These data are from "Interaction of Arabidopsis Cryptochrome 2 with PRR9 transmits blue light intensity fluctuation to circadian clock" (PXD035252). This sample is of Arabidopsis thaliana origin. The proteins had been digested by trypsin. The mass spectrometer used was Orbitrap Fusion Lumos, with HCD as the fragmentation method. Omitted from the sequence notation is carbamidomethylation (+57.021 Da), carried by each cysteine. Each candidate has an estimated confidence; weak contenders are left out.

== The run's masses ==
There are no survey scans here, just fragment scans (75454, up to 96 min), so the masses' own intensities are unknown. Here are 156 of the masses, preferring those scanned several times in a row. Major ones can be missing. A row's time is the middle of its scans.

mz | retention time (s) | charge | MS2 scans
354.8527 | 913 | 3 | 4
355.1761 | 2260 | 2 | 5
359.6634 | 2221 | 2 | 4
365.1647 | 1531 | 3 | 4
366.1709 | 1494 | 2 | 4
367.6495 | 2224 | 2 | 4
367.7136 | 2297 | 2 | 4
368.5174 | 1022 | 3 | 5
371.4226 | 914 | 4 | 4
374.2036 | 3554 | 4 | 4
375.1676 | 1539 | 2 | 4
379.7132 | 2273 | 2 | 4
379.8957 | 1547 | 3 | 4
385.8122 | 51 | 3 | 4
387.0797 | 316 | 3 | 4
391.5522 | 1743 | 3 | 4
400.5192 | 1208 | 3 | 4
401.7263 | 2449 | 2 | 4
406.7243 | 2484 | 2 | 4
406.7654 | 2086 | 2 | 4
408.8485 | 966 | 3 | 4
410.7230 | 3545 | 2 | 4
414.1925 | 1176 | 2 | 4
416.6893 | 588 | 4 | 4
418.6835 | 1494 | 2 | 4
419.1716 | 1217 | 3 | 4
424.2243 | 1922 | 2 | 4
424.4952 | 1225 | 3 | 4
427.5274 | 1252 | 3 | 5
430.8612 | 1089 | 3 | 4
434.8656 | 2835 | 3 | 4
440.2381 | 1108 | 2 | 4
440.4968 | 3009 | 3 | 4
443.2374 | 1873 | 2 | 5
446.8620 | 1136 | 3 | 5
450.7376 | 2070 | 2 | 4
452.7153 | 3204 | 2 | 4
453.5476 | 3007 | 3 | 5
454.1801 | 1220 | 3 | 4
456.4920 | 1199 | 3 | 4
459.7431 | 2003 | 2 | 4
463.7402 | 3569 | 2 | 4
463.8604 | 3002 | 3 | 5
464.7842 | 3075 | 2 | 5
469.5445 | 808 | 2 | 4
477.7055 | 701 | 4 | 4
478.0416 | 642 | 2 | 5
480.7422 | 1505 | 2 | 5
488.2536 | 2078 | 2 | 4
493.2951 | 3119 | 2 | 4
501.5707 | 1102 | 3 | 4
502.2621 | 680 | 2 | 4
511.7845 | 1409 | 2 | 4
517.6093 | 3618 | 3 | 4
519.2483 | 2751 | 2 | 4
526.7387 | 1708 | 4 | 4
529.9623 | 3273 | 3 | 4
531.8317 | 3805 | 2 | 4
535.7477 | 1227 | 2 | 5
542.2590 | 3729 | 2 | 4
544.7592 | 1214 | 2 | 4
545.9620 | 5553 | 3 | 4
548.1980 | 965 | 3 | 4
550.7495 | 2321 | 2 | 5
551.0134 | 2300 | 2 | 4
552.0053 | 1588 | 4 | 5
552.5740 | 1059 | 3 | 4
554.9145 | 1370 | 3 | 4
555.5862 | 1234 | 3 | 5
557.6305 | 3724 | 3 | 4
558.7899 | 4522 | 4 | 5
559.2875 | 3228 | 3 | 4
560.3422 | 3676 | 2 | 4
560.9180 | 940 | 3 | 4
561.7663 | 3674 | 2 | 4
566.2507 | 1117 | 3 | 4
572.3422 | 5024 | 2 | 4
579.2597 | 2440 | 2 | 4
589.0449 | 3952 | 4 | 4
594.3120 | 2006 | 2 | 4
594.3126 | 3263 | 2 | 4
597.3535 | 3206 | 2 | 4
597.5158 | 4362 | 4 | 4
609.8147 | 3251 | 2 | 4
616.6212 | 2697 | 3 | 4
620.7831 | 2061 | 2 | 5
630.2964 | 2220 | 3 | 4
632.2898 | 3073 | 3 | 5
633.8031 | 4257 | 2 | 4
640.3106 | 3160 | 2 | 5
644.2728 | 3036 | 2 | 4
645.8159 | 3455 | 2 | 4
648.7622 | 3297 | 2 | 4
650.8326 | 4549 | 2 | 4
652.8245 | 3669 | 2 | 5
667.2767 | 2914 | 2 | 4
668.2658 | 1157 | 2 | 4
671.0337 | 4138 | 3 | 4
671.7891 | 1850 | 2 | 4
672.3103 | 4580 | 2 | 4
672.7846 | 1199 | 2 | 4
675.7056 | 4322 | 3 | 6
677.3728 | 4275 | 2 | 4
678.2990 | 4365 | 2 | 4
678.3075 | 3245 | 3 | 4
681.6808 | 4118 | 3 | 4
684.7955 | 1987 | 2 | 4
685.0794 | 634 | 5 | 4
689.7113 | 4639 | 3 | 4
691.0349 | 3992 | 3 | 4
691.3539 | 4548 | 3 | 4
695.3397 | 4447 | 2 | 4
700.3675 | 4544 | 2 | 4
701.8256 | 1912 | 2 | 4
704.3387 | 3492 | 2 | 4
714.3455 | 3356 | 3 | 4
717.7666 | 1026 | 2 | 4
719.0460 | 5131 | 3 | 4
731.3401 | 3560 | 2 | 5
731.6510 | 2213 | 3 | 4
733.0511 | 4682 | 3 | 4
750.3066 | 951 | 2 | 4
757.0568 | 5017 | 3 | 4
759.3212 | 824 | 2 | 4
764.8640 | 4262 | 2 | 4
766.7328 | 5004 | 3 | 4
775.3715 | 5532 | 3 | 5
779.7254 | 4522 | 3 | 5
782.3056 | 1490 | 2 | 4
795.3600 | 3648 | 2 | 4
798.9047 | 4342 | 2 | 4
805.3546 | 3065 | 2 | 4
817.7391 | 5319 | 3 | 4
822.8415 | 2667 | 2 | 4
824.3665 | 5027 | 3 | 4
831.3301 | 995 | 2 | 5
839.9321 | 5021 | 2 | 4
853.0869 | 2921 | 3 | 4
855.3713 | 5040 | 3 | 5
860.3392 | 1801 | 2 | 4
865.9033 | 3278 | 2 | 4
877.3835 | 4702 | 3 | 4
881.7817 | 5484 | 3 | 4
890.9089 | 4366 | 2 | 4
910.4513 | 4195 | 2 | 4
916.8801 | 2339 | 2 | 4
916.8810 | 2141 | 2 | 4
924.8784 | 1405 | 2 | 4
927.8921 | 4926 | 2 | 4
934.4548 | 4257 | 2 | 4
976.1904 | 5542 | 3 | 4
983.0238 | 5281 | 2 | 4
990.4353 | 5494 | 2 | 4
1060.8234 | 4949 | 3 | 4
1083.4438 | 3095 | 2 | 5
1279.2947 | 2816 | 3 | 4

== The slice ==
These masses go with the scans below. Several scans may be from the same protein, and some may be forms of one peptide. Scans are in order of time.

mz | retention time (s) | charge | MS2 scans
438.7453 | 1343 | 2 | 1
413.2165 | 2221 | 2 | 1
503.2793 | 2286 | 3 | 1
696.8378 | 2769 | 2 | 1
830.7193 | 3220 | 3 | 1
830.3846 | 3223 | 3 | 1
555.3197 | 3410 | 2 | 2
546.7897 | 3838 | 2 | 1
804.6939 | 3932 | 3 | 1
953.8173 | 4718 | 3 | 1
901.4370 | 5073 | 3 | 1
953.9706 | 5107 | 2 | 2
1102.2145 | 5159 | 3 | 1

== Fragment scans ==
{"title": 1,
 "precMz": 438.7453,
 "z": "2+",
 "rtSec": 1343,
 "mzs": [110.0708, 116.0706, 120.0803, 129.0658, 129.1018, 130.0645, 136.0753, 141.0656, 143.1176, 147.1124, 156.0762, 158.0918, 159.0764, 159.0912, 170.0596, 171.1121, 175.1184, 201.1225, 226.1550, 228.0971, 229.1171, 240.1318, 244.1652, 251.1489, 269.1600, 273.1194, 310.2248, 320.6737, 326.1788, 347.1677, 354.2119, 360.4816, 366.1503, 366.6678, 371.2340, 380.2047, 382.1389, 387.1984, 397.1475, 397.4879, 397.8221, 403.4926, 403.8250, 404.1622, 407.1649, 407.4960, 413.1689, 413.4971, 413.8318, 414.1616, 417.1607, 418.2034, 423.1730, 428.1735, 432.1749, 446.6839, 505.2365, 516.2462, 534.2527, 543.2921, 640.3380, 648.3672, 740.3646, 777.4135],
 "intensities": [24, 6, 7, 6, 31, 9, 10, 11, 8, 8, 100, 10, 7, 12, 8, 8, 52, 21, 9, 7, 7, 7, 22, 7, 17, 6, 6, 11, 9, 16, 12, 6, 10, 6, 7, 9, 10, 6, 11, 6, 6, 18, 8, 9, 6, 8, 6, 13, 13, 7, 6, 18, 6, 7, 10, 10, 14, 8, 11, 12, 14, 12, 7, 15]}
Candidates: {"VEEKFPK": "fairly confident, 90%"}
Assigned peaks: 120.0803 Imm-F, 129.1018 y1-H2O, 147.1124 y1, 201.1225 a2, 226.1550 y2-H2O, 229.1171 b2, 244.1652 y2, 380.2047 y6-H2O^2, 648.3672 y5, 777.4135 y6

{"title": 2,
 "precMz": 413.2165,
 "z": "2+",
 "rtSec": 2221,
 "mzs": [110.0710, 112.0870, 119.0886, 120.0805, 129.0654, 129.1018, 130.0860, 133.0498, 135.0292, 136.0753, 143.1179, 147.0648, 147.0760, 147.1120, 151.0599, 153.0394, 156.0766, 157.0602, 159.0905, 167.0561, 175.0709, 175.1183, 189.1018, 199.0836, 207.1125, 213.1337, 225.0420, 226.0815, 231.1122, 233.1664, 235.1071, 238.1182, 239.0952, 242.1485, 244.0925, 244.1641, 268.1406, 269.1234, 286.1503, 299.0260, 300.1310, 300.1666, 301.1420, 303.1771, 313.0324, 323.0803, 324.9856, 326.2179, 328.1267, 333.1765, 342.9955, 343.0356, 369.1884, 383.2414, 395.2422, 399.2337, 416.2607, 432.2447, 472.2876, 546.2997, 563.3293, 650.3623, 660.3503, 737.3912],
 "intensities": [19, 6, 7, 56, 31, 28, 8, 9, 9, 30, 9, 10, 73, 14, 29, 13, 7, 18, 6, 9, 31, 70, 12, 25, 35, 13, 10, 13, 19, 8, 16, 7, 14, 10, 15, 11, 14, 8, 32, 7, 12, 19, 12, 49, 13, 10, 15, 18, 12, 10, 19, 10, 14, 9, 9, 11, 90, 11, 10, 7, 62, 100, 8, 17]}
Candidates: {"SSSFLQR as its M+1 isotope": "confident, 99%"}
Assigned peaks: 112.0870 Imm-R-NH3, 120.0805 Imm-F, 147.0760 a2, 157.0602 b2-H2O, 175.0709 b2, 175.1183 y1, 207.1125 int. SF-CO, 235.1071 int. SF, 242.1485 int. LQ, 244.0925 b3-H2O, 286.1503 y2-NH3, 303.1771 y2, 399.2337 y3-NH3, 416.2607 y3, 546.2997 y4-NH3, 563.3293 y4, 650.3623 y5, 737.3912 y6

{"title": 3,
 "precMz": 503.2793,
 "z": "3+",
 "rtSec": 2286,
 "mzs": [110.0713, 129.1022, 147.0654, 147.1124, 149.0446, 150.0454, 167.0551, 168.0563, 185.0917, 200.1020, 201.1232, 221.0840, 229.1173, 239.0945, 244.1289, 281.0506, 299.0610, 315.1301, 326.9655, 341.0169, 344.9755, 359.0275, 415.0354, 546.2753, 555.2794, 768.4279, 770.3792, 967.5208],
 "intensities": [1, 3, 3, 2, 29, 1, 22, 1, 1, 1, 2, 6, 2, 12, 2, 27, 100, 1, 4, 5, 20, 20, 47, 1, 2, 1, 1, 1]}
Candidates: {"IDAQLAQSQHVVAK": "fairly confident, 90%"}
Assigned peaks: 110.0713 Imm-H, 129.1022 y1-H2O, 147.1124 y1, 201.1232 a2, 229.1173 b2, 768.4279 y7, 967.5208 y9

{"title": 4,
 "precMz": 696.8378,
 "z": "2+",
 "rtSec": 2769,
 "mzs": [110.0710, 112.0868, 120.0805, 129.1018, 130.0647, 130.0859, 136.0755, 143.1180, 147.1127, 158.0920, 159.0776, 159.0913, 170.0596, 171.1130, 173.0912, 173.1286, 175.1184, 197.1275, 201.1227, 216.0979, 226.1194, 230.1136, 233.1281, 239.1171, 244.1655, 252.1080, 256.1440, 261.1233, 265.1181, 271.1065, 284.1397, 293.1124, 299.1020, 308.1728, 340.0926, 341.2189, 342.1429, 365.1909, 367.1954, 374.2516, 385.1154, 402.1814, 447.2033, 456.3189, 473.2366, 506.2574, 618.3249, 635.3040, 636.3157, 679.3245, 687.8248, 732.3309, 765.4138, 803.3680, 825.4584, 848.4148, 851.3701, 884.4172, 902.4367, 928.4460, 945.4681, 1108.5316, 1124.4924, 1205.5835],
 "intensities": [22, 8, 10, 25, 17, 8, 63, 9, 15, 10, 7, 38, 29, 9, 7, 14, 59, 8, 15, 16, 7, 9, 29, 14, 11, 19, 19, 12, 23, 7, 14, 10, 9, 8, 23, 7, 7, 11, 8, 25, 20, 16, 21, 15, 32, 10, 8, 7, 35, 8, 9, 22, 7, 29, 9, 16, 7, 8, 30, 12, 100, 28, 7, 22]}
Candidates: {"WPYPTEEDKAR as its M+1 isotope": "confident, 99%"}
Assigned peaks: 112.0868 Imm-R-NH3, 136.0755 Imm-Y, 158.0920 y1-NH3, 159.0913 Imm-W, 175.1184 y1, 233.1281 int. PY-CO, 256.1440 a2, 261.1233 int. PY, 284.1397 b2, 374.2516 y3, 447.2033 b3, 473.2366 y8^2, 618.3249 y5, 687.8248 precursor-NH3^2, 848.4148 y7, 928.4460 y8-NH3, 945.4681 y8, 1108.5316 y9, 1205.5835 y10

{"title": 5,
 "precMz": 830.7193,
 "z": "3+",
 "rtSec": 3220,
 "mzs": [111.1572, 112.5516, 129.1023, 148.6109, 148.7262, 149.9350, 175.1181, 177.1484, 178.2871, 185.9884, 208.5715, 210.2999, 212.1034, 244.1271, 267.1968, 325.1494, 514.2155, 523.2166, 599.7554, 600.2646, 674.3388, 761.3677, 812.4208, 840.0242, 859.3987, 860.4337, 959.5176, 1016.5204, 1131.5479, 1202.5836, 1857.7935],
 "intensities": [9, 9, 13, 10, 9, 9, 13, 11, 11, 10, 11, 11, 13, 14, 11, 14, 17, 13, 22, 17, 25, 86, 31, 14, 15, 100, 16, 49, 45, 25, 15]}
Candidates: {"TGGGENKNDGGGATAADGVVSWQNAR as its M+1 isotope": "fairly confident, 90%"}
Assigned peaks: 175.1181 y1, 244.1271 int. ATA, 599.7554 b14-H2O^2, 674.3388 y5, 761.3677 y6, 860.4337 y7, 1016.5204 y9, 1131.5479 y10, 1202.5836 y11

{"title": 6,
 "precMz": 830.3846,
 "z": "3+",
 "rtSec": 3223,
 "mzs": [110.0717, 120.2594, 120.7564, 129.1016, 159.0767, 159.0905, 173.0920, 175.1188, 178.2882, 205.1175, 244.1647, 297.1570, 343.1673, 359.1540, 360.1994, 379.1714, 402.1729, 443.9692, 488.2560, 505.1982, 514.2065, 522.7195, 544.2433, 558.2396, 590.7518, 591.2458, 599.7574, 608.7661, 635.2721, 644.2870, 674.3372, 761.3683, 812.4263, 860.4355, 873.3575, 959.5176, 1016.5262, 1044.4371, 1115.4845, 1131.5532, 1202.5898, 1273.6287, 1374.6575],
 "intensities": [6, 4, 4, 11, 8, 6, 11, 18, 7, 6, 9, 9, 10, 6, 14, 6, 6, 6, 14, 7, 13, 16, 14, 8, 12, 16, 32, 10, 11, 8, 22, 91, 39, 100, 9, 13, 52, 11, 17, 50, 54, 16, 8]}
Candidates: {"TGGGENKNDGGGATAADGVVSWQNAR": "confident, 99%"}
Assigned peaks: 159.0767 b2, 159.0905 Imm-W, 173.0920 int. AT, 175.1188 y1, 359.1540 int. TAAD, 360.1994 y3, 488.2560 y4, 514.2065 b12-NH3^2, 522.7195 b12^2, 558.2396 b13^2, 599.7574 b14-H2O^2, 608.7661 b14^2, 635.2721 b15-H2O^2, 674.3372 y5, 761.3683 y6, 860.4355 y7, 1016.5262 y9, 1044.4371 b12, 1131.5532 y10, 1202.5898 y11, 1273.6287 y12

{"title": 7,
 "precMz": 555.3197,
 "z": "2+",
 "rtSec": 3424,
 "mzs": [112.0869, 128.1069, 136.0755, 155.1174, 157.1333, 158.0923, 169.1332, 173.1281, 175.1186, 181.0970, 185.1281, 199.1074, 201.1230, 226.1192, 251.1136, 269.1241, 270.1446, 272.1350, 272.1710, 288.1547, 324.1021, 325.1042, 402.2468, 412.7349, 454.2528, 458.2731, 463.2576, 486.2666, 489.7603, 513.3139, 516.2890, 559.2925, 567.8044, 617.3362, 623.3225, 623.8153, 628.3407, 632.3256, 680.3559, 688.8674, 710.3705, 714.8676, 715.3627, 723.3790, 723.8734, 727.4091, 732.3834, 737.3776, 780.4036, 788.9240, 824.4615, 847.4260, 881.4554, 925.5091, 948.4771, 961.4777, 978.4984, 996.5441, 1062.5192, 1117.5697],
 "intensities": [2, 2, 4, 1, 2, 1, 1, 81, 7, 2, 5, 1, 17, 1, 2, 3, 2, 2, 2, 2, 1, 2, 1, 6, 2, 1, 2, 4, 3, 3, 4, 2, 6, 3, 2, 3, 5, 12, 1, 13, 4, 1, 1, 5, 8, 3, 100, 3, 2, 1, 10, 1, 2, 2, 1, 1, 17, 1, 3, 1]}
Candidates: {"IATPVDQLPR": "fairly confident, 90%"}
Assigned peaks: 112.0869 Imm-R-NH3, 157.1333 a2, 158.0923 y1-NH3, 175.1186 y1, 185.1281 b2, 272.1710 y2, 412.7349 y7^2, 454.2528 y8-H2O^2, 463.2576 y8^2, 513.3139 y4, 628.3407 y5, 727.4091 y6, 824.4615 y7, 925.5091 y8, 996.5441 y9
Further peaks fit a co-eluting peptide: SLSIERPTYTNLNR (3+, m/z 555.30): 201.1230 b2, 288.1547 b3, 402.2468 y3, 516.2890 y4, 617.3362 y5, 780.4036 y6, 978.4984 y8

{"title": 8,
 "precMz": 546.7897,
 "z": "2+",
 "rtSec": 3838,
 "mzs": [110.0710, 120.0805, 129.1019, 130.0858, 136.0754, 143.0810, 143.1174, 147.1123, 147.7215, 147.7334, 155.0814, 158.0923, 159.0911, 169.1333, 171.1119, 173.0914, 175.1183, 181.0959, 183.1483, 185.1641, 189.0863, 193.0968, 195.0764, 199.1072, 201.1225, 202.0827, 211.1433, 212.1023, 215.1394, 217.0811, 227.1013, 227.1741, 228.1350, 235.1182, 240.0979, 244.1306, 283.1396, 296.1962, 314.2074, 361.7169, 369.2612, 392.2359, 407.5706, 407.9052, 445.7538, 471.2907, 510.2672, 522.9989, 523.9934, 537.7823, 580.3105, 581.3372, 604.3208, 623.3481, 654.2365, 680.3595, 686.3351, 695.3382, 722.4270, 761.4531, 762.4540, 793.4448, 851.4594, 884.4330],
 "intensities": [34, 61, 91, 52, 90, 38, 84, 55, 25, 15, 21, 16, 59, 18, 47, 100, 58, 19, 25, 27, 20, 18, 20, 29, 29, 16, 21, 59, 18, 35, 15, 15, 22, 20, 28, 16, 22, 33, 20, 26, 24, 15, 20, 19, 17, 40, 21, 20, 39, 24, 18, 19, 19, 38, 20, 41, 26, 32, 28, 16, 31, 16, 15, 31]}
Candidates: {"QGIVDIEYR": "leaning, 65%"}
Assigned peaks: 136.0754 Imm-Y, 158.0923 a2, 175.1183 y1, 537.7823 precursor-H2O^2, 580.3105 y4, 695.3382 y5

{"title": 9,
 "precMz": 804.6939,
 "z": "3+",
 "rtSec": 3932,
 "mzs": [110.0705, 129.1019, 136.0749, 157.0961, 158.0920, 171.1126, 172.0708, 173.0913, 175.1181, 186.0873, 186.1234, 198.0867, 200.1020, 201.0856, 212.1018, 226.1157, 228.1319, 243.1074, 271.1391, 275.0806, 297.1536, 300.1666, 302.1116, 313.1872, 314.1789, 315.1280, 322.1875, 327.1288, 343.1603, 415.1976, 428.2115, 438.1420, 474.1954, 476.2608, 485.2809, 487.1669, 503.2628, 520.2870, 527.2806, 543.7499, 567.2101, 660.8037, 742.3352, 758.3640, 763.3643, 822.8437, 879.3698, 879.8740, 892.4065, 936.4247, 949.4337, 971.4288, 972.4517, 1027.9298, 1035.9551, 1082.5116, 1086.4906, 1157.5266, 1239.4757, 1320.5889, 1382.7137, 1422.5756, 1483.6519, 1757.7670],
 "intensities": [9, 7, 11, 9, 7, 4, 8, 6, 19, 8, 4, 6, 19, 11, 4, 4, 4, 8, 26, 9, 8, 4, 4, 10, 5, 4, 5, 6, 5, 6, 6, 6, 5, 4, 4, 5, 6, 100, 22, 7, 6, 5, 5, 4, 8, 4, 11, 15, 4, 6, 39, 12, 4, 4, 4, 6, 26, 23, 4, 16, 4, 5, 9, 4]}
Candidates: {"VGNAEALNCYYAHGEQDPTFR": "confident, 99%"}
Assigned peaks: 110.0705 Imm-H, 129.1019 a2, 136.0749 Imm-Y, 157.0961 b2, 158.0920 y1-NH3, 172.0708 int. GN, 173.0913 int. AE-CO, 175.1181 y1, 186.0873 int. NA, 201.0856 int. AE, 228.1319 int. LN, 243.1074 int. GNA, 271.1391 b3, 275.0806 int. NC, 315.1280 int. NAE, 322.1875 y2, 428.2115 int. EALN, 438.1420 int. NCY, 503.2628 y4-NH3, 520.2870 y4, 543.7499 y9^2, 660.8037 y11^2, 742.3352 y12^2, 763.3643 y6, 879.3698 y14^2, 879.8740 y14^2 isotope, 892.4065 y7, 949.4337 y8, 971.4288 y16^2, 1035.9551 y17^2, 1086.4906 y9, 1157.5266 y10, 1320.5889 y11, 1483.6519 y12

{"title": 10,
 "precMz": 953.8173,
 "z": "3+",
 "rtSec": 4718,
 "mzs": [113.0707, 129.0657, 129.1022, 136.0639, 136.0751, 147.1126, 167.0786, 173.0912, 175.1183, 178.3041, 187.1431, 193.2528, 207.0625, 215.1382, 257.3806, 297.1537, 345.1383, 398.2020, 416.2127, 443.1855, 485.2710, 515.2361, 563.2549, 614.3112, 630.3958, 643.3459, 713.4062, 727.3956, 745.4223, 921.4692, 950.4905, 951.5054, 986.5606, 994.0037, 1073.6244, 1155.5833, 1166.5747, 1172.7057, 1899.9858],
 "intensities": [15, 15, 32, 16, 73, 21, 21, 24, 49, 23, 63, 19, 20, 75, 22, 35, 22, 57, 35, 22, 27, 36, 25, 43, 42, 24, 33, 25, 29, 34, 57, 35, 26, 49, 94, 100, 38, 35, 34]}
Candidates: {"TLNSISEQSPSGNEDQVSLKDTLAAVR": "fairly confident, 90%"}
Assigned peaks: 175.1183 y1, 187.1431 a2, 215.1382 b2, 345.1383 int. SEQ, 398.2020 b4-H2O, 416.2127 b4, 630.3958 y6, 727.3956 y7-H2O, 745.4223 y7, 950.4905 y18^2, 994.0037 y19^2, 1073.6244 y10, 1172.7057 y11, 1899.9858 y18

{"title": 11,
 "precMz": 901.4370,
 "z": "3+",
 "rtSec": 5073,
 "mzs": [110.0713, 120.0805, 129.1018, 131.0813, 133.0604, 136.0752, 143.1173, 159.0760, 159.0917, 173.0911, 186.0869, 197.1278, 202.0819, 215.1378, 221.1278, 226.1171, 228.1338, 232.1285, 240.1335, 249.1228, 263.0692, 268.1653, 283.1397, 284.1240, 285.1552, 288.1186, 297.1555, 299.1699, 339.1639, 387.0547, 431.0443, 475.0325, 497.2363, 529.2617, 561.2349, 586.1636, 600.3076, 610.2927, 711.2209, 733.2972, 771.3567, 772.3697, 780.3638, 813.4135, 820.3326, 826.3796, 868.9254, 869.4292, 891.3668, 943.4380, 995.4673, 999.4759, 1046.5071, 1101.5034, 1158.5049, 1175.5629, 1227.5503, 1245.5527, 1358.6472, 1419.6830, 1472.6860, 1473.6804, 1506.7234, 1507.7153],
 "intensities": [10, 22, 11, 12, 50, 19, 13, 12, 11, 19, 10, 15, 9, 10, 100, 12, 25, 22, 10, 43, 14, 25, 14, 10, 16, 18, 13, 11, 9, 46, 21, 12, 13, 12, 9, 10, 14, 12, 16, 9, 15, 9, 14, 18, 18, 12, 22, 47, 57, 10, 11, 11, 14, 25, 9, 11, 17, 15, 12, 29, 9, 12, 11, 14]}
Candidates: {"SAEYMTHAPLGSLNSVGGVATEINAVN": "fairly confident, 90%"}
Assigned peaks: 110.0713 Imm-H, 131.0813 a2, 133.0604 y1, 136.0752 Imm-Y, 159.0760 b2, 228.1338 int. GVA, 232.1285 y2, 268.1653 int. PLG, 285.1552 y3-H2O, 288.1186 b3, 299.1699 int. INA, 771.3567 b15-H2O^2, 780.3638 b15^2, 813.4135 y8-H2O, 820.3326 b7, 891.3668 b8, 1101.5034 b10, 1227.5503 b12-H2O, 1245.5527 b12, 1358.6472 b13, 1472.6860 b14, 1473.6804 b14 isotope

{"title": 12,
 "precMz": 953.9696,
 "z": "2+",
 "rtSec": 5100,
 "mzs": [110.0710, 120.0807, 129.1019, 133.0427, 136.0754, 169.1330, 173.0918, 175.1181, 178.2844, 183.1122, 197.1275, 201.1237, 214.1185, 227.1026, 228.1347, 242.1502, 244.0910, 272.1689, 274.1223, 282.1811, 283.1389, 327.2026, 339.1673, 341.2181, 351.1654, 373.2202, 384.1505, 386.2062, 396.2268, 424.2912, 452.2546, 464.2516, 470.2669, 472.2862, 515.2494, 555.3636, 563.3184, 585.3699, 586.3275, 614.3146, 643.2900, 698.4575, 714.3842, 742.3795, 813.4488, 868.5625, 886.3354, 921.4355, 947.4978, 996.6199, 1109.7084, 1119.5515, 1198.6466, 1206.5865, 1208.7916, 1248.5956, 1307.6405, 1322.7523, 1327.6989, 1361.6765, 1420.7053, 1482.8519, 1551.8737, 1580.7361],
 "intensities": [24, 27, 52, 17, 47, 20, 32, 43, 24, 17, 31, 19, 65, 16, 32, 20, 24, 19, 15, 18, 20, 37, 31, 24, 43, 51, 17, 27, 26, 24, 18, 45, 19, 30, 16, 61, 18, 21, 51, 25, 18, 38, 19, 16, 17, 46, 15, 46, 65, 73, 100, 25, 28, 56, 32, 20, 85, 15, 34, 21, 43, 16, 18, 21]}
Candidates: {"VNLCITSGDGLLCSEIR": "confident, 99%"}
Assigned peaks: 133.0427 Imm-C(cam), 175.1181 y1, 214.1185 b2, 327.2026 b3, 947.4978 y8, 1119.5515 y10, 1206.5865 y11, 1307.6405 y12, 1420.7053 y13, 1580.7361 y14
Further peaks fit a co-eluting peptide: IDQDNNVIQAVIIVPTR (2+, m/z 954.53): 373.2202 y3, 472.2862 y4, 585.3699 y5, 698.4575 y6, 868.5625 y8, 996.6199 y9, 1109.7084 y10

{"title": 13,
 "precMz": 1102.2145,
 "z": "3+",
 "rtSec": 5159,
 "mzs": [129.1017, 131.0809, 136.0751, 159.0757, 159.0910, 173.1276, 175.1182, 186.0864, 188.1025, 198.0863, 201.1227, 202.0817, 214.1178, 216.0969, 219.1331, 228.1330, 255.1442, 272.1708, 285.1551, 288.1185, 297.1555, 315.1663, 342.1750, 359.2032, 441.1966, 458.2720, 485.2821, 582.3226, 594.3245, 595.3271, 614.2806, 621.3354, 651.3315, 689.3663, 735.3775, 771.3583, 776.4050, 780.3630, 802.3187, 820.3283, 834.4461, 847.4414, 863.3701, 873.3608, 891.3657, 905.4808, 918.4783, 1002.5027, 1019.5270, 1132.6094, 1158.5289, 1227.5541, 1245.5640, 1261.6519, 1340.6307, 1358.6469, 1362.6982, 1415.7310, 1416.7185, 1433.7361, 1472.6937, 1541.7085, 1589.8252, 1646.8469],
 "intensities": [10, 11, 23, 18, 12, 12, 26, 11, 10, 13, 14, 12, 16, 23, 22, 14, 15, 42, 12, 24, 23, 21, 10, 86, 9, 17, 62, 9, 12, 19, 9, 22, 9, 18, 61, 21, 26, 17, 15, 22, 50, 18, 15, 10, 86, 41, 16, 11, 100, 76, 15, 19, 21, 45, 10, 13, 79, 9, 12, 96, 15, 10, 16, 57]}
Compared with scan 11, this peptide measures about 602.33 Da heavier. Shared peaks include that scan's b2, b3, b7, b8, b12, b13, b14 and b15^2. Shifted by that mass: scan 11's y1 to 735.3775 (y6 here), y2 to 834.4461 (y7 here).
Candidates: {"SAEYMTHAPLGSLNSVGGVATEINAVNYVSPR": "confident, 99%"}
Assigned peaks: 131.0809 a2, 136.0751 Imm-Y, 159.0757 b2, 173.1276 int. SL-CO, 175.1182 y1, 186.0864 int. NA, 201.1227 int. SL, 202.0817 int. NS, 214.1178 int. VN, 228.1330 int. LN, 255.1442 y2-NH3, 272.1708 y2, 285.1551 int. NAV, 288.1185 b3, 297.1555 int. SLN-H2O, 315.1663 int. SLN, 342.1750 y3-NH3, 359.2032 y3, 458.2720 y4, 582.3226 int. PLGSLN, 614.2806 b12-H2O^2, 621.3354 y5, 735.3775 y6, 771.3583 b15-H2O^2, 780.3630 b15^2, 802.3187 b7-H2O, 820.3283 b7, 834.4461 y7, 863.3701 a8, 873.3608 b8-H2O, 891.3657 b8, 905.4808 y8, 1002.5027 y9-NH3, 1019.5270 y9, 1132.6094 y10, 1158.5289 b11, 1227.5541 b12-H2O, 1245.5640 b12, 1261.6519 y11, 1340.6307 b13-H2O, 1358.6469 b13, 1362.6982 y12, 1415.7310 y13-H2O, 1416.7185 y13-NH3, 1433.7361 y13, 1472.6937 b14, 1541.7085 b15-H2O, 1589.8252 y15, 1646.8469 y16

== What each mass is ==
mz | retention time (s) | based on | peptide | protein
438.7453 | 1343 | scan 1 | VEEKFPK | STR11
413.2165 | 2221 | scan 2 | SSSFLQR as its M+1 isotope | KNAT3 (or a close relative)
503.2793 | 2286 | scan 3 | IDAQLAQSQHVVAK | KNAT3
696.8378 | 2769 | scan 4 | WPYPTEEDKAR as its M+1 isotope | KNAT3 (or a close relative)
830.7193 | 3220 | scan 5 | TGGGENKNDGGGATAADGVVSWQNAR as its M+1 isotope | KNAT3
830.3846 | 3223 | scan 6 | TGGGENKNDGGGATAADGVVSWQNAR | KNAT3
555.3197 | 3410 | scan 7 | IATPVDQLPR | KNAT3 (or a close relative)
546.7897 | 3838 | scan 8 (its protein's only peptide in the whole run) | QGIVDIEYR (uncertain) | EXLA2, if the peptide is right (rests on one peptide)
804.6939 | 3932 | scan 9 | VGNAEALNCYYAHGEQDPTFR | CAMTA4
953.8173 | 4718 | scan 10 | TLNSISEQSPSGNEDQVSLKDTLAAVR | CAMTA4
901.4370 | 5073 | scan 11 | SAEYMTHAPLGSLNSVGGVATEINAVN | psbC
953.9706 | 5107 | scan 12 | VNLCITSGDGLLCSEIR | CAMTA4
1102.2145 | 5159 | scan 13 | SAEYMTHAPLGSLNSVGGVATEINAVNYVSPR | psbC

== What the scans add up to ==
- Scans 2, 3, 4, 5, 6 and 7: 5 peptides of Homeobox protein knotted-1-like 3 (KNAT3, P48000). These scans cover residues 97-103, 133-158, 182-205 and 369-379 of its 431 residues. 3 of the peptides could also come from a close relative.
- Scans 9, 10 and 12: 3 peptides of Calmodulin-binding transcription activator 4 (CAMTA4, Q9FYG2). These scans cover residues 116-136, 510-526 and 770-796 of its 1016 residues.
- Scans 11 and 13: 2 peptides of Photosystem II CP43 reaction center protein (psbC, P56778). These scans cover residues 392-423 of its 473 residues.